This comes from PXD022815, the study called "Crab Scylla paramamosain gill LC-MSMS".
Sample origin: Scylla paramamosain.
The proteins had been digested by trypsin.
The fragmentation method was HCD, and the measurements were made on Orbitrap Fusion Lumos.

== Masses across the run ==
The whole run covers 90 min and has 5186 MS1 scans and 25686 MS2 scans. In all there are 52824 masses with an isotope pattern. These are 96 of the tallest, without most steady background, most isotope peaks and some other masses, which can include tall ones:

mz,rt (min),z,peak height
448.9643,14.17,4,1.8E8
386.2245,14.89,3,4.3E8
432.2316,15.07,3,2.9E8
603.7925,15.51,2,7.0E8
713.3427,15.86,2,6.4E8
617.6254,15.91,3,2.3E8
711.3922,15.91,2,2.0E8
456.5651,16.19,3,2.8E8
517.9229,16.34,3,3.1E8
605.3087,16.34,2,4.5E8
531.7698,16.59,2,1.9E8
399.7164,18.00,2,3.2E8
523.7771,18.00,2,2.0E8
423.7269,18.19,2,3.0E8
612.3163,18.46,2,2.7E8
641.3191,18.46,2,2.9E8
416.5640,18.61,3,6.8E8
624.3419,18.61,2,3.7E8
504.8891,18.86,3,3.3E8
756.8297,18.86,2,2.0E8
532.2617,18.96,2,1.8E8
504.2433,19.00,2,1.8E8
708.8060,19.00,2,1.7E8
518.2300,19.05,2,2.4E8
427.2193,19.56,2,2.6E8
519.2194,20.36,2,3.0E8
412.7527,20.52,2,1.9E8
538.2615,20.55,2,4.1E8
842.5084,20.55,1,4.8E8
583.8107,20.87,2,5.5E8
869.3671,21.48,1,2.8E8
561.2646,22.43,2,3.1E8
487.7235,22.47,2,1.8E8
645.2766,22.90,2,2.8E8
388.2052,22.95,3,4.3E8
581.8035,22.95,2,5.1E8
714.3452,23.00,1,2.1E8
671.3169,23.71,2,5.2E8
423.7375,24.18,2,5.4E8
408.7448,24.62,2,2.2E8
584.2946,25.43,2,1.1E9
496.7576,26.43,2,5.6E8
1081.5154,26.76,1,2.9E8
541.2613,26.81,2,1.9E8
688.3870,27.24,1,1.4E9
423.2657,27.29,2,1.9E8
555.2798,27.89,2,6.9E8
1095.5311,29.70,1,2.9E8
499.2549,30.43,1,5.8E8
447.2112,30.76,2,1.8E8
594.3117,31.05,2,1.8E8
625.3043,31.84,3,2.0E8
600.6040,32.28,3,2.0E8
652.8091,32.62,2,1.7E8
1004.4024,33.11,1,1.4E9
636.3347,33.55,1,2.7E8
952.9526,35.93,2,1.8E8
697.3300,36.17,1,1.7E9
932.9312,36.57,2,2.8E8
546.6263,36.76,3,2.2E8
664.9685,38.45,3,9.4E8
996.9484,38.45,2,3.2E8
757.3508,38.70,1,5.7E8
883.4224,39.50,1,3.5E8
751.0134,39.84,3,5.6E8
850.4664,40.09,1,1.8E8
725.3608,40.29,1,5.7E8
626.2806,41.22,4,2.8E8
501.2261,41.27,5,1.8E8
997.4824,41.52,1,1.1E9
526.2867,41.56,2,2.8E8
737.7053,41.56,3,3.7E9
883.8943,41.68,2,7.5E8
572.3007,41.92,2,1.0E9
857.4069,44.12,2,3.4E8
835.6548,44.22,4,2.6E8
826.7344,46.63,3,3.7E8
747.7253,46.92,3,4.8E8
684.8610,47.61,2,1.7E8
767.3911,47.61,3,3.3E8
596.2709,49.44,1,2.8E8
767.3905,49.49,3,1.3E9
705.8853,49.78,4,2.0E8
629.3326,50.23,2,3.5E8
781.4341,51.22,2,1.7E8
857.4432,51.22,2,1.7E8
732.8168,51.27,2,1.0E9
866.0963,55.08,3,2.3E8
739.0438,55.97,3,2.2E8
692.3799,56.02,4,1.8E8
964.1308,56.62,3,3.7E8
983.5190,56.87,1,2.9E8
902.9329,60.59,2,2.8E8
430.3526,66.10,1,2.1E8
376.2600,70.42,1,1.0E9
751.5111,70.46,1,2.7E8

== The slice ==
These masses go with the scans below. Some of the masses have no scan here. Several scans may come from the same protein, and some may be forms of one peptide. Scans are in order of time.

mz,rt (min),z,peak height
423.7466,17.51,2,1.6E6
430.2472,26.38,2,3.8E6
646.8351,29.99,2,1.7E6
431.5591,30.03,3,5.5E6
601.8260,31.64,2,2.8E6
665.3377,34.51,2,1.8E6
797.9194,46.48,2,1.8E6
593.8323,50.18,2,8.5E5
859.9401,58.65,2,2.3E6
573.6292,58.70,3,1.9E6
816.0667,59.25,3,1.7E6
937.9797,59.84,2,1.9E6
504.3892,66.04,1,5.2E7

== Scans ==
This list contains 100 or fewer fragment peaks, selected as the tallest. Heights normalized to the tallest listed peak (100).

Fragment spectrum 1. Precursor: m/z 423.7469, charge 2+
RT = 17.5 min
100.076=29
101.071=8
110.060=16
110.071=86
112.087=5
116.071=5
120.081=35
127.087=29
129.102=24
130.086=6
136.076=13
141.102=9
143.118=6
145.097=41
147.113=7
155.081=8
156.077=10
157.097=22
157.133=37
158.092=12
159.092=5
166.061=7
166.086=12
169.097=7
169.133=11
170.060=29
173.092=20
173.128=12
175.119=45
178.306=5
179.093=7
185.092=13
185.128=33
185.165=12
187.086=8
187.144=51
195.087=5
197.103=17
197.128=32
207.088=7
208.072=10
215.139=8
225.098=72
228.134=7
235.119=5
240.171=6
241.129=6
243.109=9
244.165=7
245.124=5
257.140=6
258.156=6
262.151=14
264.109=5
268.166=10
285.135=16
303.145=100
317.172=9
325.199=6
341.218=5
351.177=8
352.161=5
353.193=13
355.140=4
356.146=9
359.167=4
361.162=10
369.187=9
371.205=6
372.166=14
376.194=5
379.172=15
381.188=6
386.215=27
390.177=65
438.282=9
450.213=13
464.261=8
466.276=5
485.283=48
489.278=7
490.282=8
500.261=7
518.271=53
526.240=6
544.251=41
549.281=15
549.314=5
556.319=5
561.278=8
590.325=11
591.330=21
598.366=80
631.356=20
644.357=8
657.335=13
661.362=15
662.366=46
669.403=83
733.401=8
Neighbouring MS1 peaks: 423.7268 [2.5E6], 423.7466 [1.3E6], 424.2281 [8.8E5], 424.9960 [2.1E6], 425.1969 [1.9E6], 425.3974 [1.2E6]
Peak identities: Q immonium = 101.071 | R-NH3 immonium = 112.087 | a2 = 157.133 | y1-NH3 = 158.092 | y1 = 175.119 | b2 = 185.128 | y2-CH4SO = 258.156 | y3-CH4SO = 386.215 | y3 = 450.213 | y4-CH4SO = 485.283 | y4 = 549.281 | y5-CH4SO = 598.366 | y5 = 662.366 | y6-CH4SO = 669.403 | y6 = 733.401
Likeliest peptide: IALVQM(+15.99)R
Posterior probability: 90%
Protein: omega-amidase (O3P69_007083, A0AAW0V465)

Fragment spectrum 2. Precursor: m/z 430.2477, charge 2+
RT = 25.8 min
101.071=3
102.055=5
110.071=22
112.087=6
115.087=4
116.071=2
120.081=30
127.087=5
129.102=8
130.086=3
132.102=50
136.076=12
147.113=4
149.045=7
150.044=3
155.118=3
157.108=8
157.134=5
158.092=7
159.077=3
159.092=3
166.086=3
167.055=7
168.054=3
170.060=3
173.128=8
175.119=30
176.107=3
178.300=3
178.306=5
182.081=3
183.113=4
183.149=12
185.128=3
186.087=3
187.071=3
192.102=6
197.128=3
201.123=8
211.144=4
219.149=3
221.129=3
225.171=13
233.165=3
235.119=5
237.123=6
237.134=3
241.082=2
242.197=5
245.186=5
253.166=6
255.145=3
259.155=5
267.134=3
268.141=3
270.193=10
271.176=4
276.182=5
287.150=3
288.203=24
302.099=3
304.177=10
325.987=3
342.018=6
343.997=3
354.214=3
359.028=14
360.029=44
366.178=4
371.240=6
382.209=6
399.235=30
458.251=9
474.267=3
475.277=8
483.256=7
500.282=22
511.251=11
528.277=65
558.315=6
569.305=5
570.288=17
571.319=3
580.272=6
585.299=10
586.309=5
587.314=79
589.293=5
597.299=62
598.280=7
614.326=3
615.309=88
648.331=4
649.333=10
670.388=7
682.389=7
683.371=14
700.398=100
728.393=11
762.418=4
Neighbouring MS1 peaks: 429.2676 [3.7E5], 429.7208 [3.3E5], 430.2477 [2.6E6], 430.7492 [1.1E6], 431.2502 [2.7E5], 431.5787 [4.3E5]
Peak identities: E immonium = 102.055 | R-NH3 immonium = 112.087 | y1 = 132.102 | a2 = 242.197 | y2 = 245.186 | b2-NH3 = 253.166 | b2 = 270.193 | a3 = 371.240 | b3-NH3 = 382.209 | b3 = 399.235 | a4 = 500.282 | b4-NH3 = 511.251 | b4 = 528.277 | a5 = 587.314 | b5-H2O = 597.299 | b5-NH3 = 598.280 | b5 = 615.309 | a6 = 700.398 | b6 = 728.393
Likeliest peptide: RIEESLL
Posterior probability: 95%
Protein: Phosphate/phosphite/phosphonate ABC transporter substrate-binding protein (O3P69_000063, A0AAW0UVZ1)

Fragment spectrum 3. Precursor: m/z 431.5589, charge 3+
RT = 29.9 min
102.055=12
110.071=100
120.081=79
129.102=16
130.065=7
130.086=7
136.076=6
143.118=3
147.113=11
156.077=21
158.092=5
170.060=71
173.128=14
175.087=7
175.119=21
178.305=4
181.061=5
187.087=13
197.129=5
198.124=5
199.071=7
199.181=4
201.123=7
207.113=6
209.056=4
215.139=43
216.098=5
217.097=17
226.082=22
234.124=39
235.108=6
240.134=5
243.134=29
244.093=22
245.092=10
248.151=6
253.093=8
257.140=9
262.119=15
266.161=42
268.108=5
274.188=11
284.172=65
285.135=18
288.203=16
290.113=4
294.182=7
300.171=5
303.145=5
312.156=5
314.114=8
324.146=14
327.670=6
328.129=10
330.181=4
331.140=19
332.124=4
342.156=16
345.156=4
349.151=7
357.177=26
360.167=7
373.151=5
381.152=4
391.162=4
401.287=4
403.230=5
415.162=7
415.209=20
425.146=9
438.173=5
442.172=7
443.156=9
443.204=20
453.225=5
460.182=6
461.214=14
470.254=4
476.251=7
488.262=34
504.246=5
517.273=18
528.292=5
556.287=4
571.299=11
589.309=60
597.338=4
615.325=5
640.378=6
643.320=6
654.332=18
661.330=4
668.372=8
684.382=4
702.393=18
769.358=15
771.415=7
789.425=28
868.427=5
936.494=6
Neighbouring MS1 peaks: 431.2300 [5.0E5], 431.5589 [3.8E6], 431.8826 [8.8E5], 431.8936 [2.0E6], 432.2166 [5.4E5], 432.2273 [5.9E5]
Peak identities: E immonium = 102.055 | H immonium = 110.071 | F immonium = 120.081 | y1-H2O = 129.102 | y1-NH3 = 130.086 | y1 = 147.113 | a2 = 215.139 | b2 = 243.134 | y2-H2O = 266.161 | y2 = 284.172 | int(NFS-H2O) = 331.140 | int(GFH) = 342.156 | int(NFS) = 349.151 | b3 = 357.177 | int(ENF-H2O) = 373.151 | int(ENF) = 391.162 | int(TGFH) = 443.204 | y4-H2O = 470.254 | a4 = 476.251 | y4 = 488.262 | b4 = 504.246 | y5-H2O = 571.299 | y5 = 589.309 | y6-H2O = 684.382 | y6 = 702.393 | y7-H2O = 771.415 | y7 = 789.425 | y8 = 936.494
Likeliest peptide: LENFSITGFHK
Posterior probability: 99%
Protein: Phosphate/phosphite/phosphonate ABC transporter substrate-binding protein (O3P69_000063, A0AAW0UVZ1)

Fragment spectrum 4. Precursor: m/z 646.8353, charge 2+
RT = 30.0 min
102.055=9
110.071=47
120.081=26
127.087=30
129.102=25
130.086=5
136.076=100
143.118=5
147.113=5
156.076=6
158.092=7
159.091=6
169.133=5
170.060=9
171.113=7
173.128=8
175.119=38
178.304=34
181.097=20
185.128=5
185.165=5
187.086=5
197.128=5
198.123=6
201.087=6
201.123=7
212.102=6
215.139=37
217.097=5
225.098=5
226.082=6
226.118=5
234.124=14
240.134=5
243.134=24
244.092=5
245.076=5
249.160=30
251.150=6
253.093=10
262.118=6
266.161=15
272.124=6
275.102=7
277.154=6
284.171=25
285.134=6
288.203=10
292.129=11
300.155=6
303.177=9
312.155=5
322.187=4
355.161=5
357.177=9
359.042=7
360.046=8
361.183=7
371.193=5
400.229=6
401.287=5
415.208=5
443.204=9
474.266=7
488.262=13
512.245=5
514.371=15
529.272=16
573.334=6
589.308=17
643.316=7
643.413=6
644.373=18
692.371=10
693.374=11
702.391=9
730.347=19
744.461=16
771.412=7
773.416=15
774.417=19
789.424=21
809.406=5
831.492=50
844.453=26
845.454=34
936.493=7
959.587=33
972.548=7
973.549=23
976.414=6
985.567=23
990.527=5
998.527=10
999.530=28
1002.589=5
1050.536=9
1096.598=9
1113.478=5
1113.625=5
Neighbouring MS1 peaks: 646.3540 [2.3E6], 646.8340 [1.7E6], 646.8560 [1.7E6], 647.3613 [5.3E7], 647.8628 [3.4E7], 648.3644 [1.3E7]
The same neutral mass as scan 3, in a different charge state and at about the same time. Recurring here: that scan's b3, y1, y2, y4, y5, y6, y7 and y8.
Peak identities: E immonium = 102.055 | H immonium = 110.071 | F immonium = 120.081 | y1-H2O = 129.102 | y1-NH3 = 130.086 | y1 = 147.113 | a2 = 215.139 | b2 = 243.134 | y2-H2O = 266.161 | y2 = 284.171 | b3 = 357.177 | int(TGFH) = 443.204 | y4 = 488.262 | y5 = 589.308 | y6 = 702.391 | y7-H2O = 771.412 | y7 = 789.424 | y8 = 936.493 | y9 = 1050.536
Likeliest peptide: LENFSITGFHK
Posterior probability: 99%
Protein: Phosphate/phosphite/phosphonate ABC transporter substrate-binding protein (O3P69_000063, A0AAW0UVZ1)

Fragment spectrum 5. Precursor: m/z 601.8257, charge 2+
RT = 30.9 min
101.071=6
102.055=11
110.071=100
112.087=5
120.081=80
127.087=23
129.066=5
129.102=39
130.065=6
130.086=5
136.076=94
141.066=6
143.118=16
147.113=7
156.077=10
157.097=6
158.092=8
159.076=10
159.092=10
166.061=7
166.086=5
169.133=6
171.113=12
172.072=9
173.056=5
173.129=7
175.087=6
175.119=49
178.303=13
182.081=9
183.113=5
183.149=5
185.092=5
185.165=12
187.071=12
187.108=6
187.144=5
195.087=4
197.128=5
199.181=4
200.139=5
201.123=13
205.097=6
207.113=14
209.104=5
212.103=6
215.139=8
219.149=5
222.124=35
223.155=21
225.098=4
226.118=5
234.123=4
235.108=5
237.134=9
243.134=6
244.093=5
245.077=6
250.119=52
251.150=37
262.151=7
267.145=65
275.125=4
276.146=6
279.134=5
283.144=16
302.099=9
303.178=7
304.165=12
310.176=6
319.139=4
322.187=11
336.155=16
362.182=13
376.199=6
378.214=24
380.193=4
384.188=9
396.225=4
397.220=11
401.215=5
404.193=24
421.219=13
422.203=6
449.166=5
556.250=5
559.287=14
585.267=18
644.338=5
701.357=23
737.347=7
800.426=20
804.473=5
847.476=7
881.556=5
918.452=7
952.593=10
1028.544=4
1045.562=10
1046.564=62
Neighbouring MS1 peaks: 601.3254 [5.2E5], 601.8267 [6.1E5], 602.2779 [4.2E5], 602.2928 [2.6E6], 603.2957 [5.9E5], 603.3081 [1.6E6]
Peak identities: E immonium = 102.055 | R-NH3 immonium = 112.087 | F immonium = 120.081 | a2 = 129.102 | b2 = 157.097 | y1-NH3 = 158.092 | y1 = 175.119 | b3 = 304.165 | y3-NH3 = 384.188 | y3 = 401.215 | y6 = 644.338 | y7 = 701.357 | y8 = 800.426 | b11 = 1028.544 | y10 = 1046.564
Likeliest peptide: GVFVVGGSVPER
Posterior probability: 90%
Protein: omega-amidase (O3P69_007083, A0AAW0V465)

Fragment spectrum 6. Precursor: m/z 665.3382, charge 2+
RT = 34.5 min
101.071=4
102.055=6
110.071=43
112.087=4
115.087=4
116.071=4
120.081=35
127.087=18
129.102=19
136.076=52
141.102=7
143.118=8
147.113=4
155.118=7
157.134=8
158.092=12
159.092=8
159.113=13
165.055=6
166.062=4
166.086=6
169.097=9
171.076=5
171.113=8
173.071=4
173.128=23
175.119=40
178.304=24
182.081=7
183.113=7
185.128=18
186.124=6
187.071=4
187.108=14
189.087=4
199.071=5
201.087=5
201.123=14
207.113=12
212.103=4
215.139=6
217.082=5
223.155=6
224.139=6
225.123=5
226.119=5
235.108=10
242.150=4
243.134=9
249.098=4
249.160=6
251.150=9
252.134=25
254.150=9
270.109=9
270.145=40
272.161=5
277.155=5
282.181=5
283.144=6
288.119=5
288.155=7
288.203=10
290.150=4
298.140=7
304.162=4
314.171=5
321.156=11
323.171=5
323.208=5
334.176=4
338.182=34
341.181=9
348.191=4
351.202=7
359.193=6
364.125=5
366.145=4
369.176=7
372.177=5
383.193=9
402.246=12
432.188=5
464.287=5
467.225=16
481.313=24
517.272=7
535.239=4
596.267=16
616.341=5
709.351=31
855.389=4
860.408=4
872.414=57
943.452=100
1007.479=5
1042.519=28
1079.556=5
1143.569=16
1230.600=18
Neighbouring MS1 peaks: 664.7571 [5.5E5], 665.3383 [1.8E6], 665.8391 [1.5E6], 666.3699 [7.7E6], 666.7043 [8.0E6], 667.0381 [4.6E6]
Peak identities: E immonium = 102.055 | R-NH3 immonium = 112.087 | Y immonium = 136.076 | int(VA-CO) = 143.118 | y1-NH3 = 158.092 | a2 = 159.113 | b2-H2O = 169.097 | int(ST-H2O) = 171.076 | int(VA) = 171.113 | int(TV-CO) = 173.128 | y1 = 175.119 | int(TV-H2O) = 183.113 | b2 = 187.108 | int(ST) = 189.087 | int(TV) = 201.123 | int(AY-CO) = 207.113 | int(LE-CO) = 215.139 | int(LE-H2O) = 225.123 | int(AY) = 235.108 | int(LE) = 243.134 | int(YL-CO) = 249.160 | int(TVA-H2O) = 254.150 | b3-H2O = 270.145 | int(TVA) = 272.161 | int(YL) = 277.155 | b3 = 288.155 | y2-NH3 = 321.156 | int(VAY) = 334.176 | y2 = 338.182 | int(AYL) = 348.191 | int(STVA) = 359.193 | int(LEE) = 372.177 | y3 = 467.225 | int(YLEE) = 535.239 | y4 = 596.267 | y5 = 709.351 | y6-NH3 = 855.389 | y6 = 872.414 | y7 = 943.452 | y8 = 1042.519 | y9 = 1143.569 | y10 = 1230.600
Likeliest peptide: VSTVAYLEEYR
Posterior probability: 99%
Protein: Phosphate/phosphite/phosphonate ABC transporter substrate-binding protein (O3P69_000063, A0AAW0UVZ1)

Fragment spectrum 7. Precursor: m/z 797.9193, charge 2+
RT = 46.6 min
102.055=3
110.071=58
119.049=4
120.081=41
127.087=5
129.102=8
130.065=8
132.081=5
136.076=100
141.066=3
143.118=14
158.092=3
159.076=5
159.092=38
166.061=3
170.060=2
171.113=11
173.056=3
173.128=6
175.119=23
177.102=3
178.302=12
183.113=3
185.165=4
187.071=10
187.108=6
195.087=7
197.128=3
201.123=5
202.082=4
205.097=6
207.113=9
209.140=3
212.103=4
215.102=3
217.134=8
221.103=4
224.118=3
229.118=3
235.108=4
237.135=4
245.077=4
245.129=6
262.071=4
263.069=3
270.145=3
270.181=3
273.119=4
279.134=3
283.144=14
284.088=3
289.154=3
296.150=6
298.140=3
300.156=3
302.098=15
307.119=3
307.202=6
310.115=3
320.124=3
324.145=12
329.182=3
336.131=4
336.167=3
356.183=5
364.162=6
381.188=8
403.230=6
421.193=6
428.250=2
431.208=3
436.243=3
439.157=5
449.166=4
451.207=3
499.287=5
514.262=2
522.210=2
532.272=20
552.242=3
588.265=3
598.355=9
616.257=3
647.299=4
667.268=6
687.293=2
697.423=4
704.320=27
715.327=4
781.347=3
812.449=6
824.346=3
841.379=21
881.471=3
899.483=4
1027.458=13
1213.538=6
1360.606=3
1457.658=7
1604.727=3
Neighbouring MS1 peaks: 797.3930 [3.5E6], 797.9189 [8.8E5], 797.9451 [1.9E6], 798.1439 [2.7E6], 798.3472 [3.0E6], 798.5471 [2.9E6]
Peak identities: E immonium = 102.055 | Y immonium = 136.076 | b2-NH3 = 183.113 | b3 = 329.182 | b4 = 428.250 | b5 = 499.287 | b6 = 598.355 | b7 = 697.423 | b8 = 812.449 | b9-H2O = 881.471 | b9 = 899.483
Likeliest peptide: KAEVAVVDSLSLSNY
Posterior probability: 75%
Protein: Phosphate/phosphite/phosphonate ABC transporter substrate-binding protein (O3P69_000063, A0AAW0UVZ1), if the peptide is right

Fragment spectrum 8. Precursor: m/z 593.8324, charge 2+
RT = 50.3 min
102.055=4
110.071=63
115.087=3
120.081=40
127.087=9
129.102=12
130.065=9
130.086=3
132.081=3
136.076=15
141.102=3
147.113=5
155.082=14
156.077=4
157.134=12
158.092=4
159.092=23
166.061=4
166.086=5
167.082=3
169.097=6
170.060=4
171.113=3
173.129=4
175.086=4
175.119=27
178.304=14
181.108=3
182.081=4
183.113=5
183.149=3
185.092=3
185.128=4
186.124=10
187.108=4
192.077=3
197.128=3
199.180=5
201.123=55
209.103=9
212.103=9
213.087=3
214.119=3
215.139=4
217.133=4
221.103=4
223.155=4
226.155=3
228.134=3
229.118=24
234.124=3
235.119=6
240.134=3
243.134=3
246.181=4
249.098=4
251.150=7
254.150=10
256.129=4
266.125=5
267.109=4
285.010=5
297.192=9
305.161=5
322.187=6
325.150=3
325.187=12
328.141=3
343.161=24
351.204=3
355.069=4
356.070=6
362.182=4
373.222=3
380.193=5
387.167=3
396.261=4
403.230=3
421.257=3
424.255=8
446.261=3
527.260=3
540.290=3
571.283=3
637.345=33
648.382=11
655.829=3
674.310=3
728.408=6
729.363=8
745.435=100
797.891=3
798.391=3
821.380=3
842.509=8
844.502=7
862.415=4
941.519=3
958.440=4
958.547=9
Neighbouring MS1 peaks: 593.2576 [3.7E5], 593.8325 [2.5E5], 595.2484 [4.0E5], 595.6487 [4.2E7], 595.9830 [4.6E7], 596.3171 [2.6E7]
Peak identities: F immonium = 120.081 | y1-NH3 = 158.092 | y1 = 175.119 | a2 = 201.123 | int(PGG) = 212.103 | int(GGI) = 228.134 | b2 = 229.118 | int(VPG) = 254.150 | y2-NH3 = 305.161 | y2 = 322.187 | b3-H2O = 325.150 | int(PGGI) = 325.187 | b3 = 343.161 | y7++ = 373.222 | y3 = 421.257 | int(INVP) = 424.255 | y6 = 648.382 | y7-NH3 = 728.408 | y7 = 745.435 | y8 = 844.502 | y9-NH3 = 941.519 | y9 = 958.547
Likeliest peptide: DINVPGGIVFR
Posterior probability: 99%
Protein: omega-amidase (O3P69_007083, A0AAW0V465)

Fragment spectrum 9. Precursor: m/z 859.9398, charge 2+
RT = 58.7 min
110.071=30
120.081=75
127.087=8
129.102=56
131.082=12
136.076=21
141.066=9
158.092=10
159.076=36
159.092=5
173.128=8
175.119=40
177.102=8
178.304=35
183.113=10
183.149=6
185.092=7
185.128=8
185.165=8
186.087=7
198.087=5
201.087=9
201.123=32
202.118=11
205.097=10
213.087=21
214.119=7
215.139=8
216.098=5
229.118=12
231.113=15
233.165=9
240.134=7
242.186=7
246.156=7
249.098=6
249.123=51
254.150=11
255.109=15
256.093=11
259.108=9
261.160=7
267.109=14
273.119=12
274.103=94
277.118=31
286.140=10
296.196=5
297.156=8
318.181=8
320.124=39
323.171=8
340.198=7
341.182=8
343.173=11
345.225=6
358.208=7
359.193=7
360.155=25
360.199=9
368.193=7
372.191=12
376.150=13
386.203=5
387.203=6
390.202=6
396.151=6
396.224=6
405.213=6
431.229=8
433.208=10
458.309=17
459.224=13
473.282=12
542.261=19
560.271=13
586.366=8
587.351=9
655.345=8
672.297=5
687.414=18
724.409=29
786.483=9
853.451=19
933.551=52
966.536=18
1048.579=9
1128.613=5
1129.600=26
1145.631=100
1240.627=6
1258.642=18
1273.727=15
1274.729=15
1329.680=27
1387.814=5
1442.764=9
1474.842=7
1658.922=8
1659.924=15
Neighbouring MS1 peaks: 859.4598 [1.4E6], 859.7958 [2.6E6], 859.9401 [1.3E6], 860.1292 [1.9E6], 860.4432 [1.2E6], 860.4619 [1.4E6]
Peak identities: H immonium = 110.071 | F immonium = 120.081 | Y immonium = 136.076 | y1-NH3 = 158.092 | y1 = 175.119 | a2 = 249.123 | b2-H2O = 259.108 | b2 = 277.118 | y3 = 345.225 | b3-H2O = 372.191 | b3 = 390.202 | int(EHE) = 396.151 | y4 = 458.309 | y5 = 587.351 | y6 = 724.409 | y7 = 853.451 | y8 = 966.536 | y9 = 1129.600 | y10-H2O = 1240.627 | y10 = 1258.642 | y11 = 1329.680 | y12 = 1442.764
Likeliest peptide: EFLAEYLEHELGIR
Posterior probability: 99%
Protein: Phosphate/phosphite/phosphonate ABC transporter substrate-binding protein (O3P69_000063, A0AAW0UVZ1)

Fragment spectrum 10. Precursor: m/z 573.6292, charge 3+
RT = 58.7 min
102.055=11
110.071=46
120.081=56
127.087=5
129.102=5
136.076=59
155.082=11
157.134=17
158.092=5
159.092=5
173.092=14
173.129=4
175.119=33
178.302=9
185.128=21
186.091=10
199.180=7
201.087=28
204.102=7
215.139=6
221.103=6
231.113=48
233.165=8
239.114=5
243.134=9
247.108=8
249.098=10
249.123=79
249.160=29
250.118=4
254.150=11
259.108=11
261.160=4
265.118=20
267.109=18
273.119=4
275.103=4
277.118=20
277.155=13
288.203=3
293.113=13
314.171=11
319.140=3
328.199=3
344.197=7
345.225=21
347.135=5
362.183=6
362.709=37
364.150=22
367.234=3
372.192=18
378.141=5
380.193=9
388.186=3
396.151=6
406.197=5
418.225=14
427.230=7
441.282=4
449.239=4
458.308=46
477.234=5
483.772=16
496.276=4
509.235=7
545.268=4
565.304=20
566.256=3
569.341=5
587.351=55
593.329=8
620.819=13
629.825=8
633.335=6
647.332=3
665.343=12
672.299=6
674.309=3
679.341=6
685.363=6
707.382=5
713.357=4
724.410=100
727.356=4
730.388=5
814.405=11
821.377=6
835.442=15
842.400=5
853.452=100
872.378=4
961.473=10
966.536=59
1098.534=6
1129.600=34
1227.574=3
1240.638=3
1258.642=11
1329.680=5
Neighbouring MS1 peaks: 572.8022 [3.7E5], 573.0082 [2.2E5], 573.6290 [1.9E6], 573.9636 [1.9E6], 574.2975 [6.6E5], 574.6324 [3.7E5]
Same neutral mass as scan 9, in a different charge state and at about the same time. Recurring here: that scan's y4, y5, y6, y7, y8, y9, y10 and y11.
Peak identities: a1 = 102.055 | H immonium = 110.071 | F immonium = 120.081 | Y immonium = 136.076 | int(LA-CO) = 157.134 | y1-NH3 = 158.092 | int(AE-CO) = 173.092 | y1 = 175.119 | int(LA) = 185.128 | int(AE) = 201.087 | int(LE-CO) = 215.139 | int(FL-CO) = 233.165 | int(EH-CO) = 239.114 | int(LE) = 243.134 | int(EH-H2O) = 249.098 | a2 = 249.123 | int(YL-CO) = 249.160 | b2-H2O = 259.108 | int(FL) = 261.160 | int(EY-CO) = 265.118 | int(EH) = 267.109 | int(EY-H2O) = 275.103 | b2 = 277.118 | int(YL) = 277.155 | y2 = 288.203 | int(EY) = 293.113 | int(LAE) = 314.171 | y3-NH3 = 328.199 | y3 = 345.225 | int(LEH-H2O) = 362.183 | y6++ = 362.709 | int(AEY) = 364.150 | b3-H2O = 372.192 | int(EHE-H2O) = 378.141 | int(LEH) = 380.193 | int(EYL-H2O) = 388.186 | int(EHE) = 396.151 | int(EYL) = 406.197 | y7-H2O++ = 418.225 | y7++ = 427.230 | y4-NH3 = 441.282 | y4 = 458.308 | int(LAEY) = 477.234 | y8++ = 483.772 | int(LEHE) = 509.235 | y9++ = 565.304 | y5-H2O = 569.341 | y5 = 587.351 | y10-H2O++ = 620.819 | y10++ = 629.825 | y11++ = 665.343 | y6-NH3 = 707.382 | y6 = 724.410 | y7-H2O = 835.442 | y7 = 853.452 | y8 = 966.536 | y9 = 1129.600 | y10-H2O = 1240.638 | y10 = 1258.642 | y11 = 1329.680
Likeliest peptide: EFLAEYLEHELGIR
Posterior probability: 99%
Protein: Phosphate/phosphite/phosphonate ABC transporter substrate-binding protein (O3P69_000063, A0AAW0UVZ1)

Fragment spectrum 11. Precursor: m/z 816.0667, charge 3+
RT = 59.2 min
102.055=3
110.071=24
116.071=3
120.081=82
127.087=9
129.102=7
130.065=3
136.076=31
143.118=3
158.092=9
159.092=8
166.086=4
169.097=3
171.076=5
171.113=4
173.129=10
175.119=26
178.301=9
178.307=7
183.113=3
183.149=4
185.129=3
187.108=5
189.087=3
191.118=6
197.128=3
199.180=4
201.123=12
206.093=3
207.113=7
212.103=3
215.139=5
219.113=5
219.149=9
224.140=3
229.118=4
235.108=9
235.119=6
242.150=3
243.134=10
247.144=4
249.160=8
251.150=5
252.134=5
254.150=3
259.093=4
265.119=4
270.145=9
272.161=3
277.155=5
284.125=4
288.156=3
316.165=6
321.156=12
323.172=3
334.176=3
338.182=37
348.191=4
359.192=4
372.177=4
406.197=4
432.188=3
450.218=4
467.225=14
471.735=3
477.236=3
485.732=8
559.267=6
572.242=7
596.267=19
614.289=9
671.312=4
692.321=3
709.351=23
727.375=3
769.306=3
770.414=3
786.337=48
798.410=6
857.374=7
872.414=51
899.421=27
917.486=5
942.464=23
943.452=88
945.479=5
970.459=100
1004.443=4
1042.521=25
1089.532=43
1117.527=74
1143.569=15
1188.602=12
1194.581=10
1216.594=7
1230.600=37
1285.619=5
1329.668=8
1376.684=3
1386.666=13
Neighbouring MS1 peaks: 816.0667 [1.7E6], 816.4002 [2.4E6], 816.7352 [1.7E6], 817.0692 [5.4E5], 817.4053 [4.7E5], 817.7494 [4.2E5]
Relative to scan 6, this peptide measures about 1116.52 Da heavier. The peaks in common include that scan's y3, y4, y5, y6, y7, y8, y9 and y10.
Peak identities: E immonium = 102.055 | F immonium = 120.081 | Y immonium = 136.076 | int(VA-CO) = 143.118 | y1-NH3 = 158.092 | int(VS-H2O) = 169.097 | int(ST-H2O) = 171.076 | int(VA) = 171.113 | int(TV-CO) = 173.129 | y1 = 175.119 | int(TV-H2O) = 183.113 | int(LA) = 185.129 | int(VS) = 187.108 | int(ST) = 189.087 | int(AF-CO) = 191.118 | int(TV) = 201.123 | int(AY-CO) = 207.113 | int(LE-CO) = 215.139 | int(AF) = 219.113 | int(FV-CO) = 219.149 | int(DL) = 229.118 | int(AY) = 235.108 | int(LE) = 243.134 | int(FV) = 247.144 | int(YL-CO) = 249.160 | int(TVA-H2O) = 254.150 | int(EE) = 259.093 | int(VST-H2O) = 270.145 | int(TVA) = 272.161 | int(YL) = 277.155 | int(VST) = 288.156 | int(FVS-H2O) = 316.165 | y2-NH3 = 321.156 | int(FVS) = 334.176 | y2 = 338.182 | int(AYL) = 348.191 | int(STVA) = 359.192 | int(LEE) = 372.177 | int(YLE) = 406.197 | b8++ = 450.218 | y3 = 467.225 | int(AYLE) = 477.236 | b9++ = 485.732 | b10++ = 559.267 | b5 = 572.242 | y4 = 596.267 | b6 = 671.312 | y5-NH3 = 692.321 | y5 = 709.351 | b7-NH3 = 769.306 | b7 = 786.337 | y6 = 872.414 | b8 = 899.421 | a9 = 942.464 | y7 = 943.452 | b9 = 970.459 | y8 = 1042.521 | a10 = 1089.532 | b10 = 1117.527 | y9 = 1143.569 | a11 = 1188.602 | b11 = 1216.594 | y10 = 1230.600 | b12-H2O = 1285.619 | y11 = 1329.668 | b13-H2O = 1386.666
Likeliest peptide: GDQDRVDLAFVSTVAYLEEYR
Posterior probability: 99%
Protein: Phosphate/phosphite/phosphonate ABC transporter substrate-binding protein (O3P69_000063, A0AAW0UVZ1)

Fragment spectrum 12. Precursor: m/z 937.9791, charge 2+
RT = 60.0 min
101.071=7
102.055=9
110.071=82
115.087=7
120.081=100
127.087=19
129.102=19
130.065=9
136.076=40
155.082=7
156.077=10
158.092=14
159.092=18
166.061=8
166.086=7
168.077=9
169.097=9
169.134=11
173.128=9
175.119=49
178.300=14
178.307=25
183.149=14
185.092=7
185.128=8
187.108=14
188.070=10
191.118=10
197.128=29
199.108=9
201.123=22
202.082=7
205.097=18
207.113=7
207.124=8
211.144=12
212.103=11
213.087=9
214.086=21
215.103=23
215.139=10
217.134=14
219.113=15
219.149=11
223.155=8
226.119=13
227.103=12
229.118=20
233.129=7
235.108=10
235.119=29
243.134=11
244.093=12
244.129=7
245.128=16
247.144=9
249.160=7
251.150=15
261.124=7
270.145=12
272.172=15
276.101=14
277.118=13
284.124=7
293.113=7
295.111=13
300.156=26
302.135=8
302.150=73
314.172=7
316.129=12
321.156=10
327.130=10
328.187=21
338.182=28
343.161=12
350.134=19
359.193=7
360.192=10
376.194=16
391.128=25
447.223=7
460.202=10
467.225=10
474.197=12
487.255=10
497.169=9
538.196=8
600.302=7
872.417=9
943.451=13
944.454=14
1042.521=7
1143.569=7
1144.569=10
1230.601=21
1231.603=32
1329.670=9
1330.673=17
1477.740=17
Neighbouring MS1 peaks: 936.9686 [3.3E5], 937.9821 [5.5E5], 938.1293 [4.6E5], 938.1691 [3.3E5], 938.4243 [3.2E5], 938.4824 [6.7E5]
Compared with scan 6, the neutral mass is about 545.28 Da heavier. Recurring here: scan 6's y1, y2, y3, y6, y7, y8, y9 and y10.
Peak identities: E immonium = 102.055 | F immonium = 120.081 | Y immonium = 136.076 | y1-NH3 = 158.092 | y1 = 175.119 | a2 = 187.108 | b2 = 215.103 | int(DLA) = 300.156 | y2-NH3 = 321.156 | b3 = 328.187 | y2 = 338.182 | int(STVA) = 359.193 | int(DLAF) = 447.223 | y3 = 467.225 | y6 = 872.417 | y7 = 943.451 | y7 isotope = 944.454 | y8 = 1042.521 | y9 = 1143.569 | y10 = 1230.601 | y11 = 1329.670
Likeliest peptide: VDLAFVSTVAYLEEYR
Posterior probability: 99%
Protein: Phosphate/phosphite/phosphonate ABC transporter substrate-binding protein (O3P69_000063, A0AAW0UVZ1)

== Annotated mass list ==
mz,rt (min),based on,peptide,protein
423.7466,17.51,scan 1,IALVQM(+15.99)R,omega-amidase (A0AAW0V465)
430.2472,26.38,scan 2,RIEESLL,Phosphate/phosphite/phosphonate ABC transporter substrate-binding protein (A0AAW0UVZ1)
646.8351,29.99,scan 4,LENFSITGFHK,Phosphate/phosphite/phosphonate ABC transporter substrate-binding protein (A0AAW0UVZ1)
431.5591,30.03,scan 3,LENFSITGFHK,Phosphate/phosphite/phosphonate ABC transporter substrate-binding protein (A0AAW0UVZ1)
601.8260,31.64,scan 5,GVFVVGGSVPER,omega-amidase (A0AAW0V465)
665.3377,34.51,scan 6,VSTVAYLEEYR,Phosphate/phosphite/phosphonate ABC transporter substrate-binding protein (A0AAW0UVZ1)
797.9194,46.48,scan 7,KAEVAVVDSLSLSNY (uncertain),"Phosphate/phosphite/phosphonate ABC transporter substrate-binding protein (A0AAW0UVZ1), if the peptide is right"
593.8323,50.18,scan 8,DINVPGGIVFR,omega-amidase (A0AAW0V465)
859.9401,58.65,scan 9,EFLAEYLEHELGIR,Phosphate/phosphite/phosphonate ABC transporter substrate-binding protein (A0AAW0UVZ1)
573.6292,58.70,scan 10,EFLAEYLEHELGIR,Phosphate/phosphite/phosphonate ABC transporter substrate-binding protein (A0AAW0UVZ1)
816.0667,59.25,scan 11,GDQDRVDLAFVSTVAYLEEYR,Phosphate/phosphite/phosphonate ABC transporter substrate-binding protein (A0AAW0UVZ1)
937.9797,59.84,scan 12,VDLAFVSTVAYLEEYR,Phosphate/phosphite/phosphonate ABC transporter substrate-binding protein (A0AAW0UVZ1)
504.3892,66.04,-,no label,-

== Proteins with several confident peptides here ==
- Scans 1, 5 and 8: 3 peptides of omega-amidase (O3P69_007083, A0AAW0V465). These scans cover residues 8-14, 79-90 and 119-129 of its 280 residues.
- Scans 2, 3, 4, 6, 9, 10, 11 and 12: 6 peptides of Phosphate/phosphite/phosphonate ABC transporter substrate-binding protein (O3P69_000063, A0AAW0UVZ1). These scans cover residues 64-77, 94-114, 265-271 and 283-293 of its 319 residues. Scan 7 may belong here too.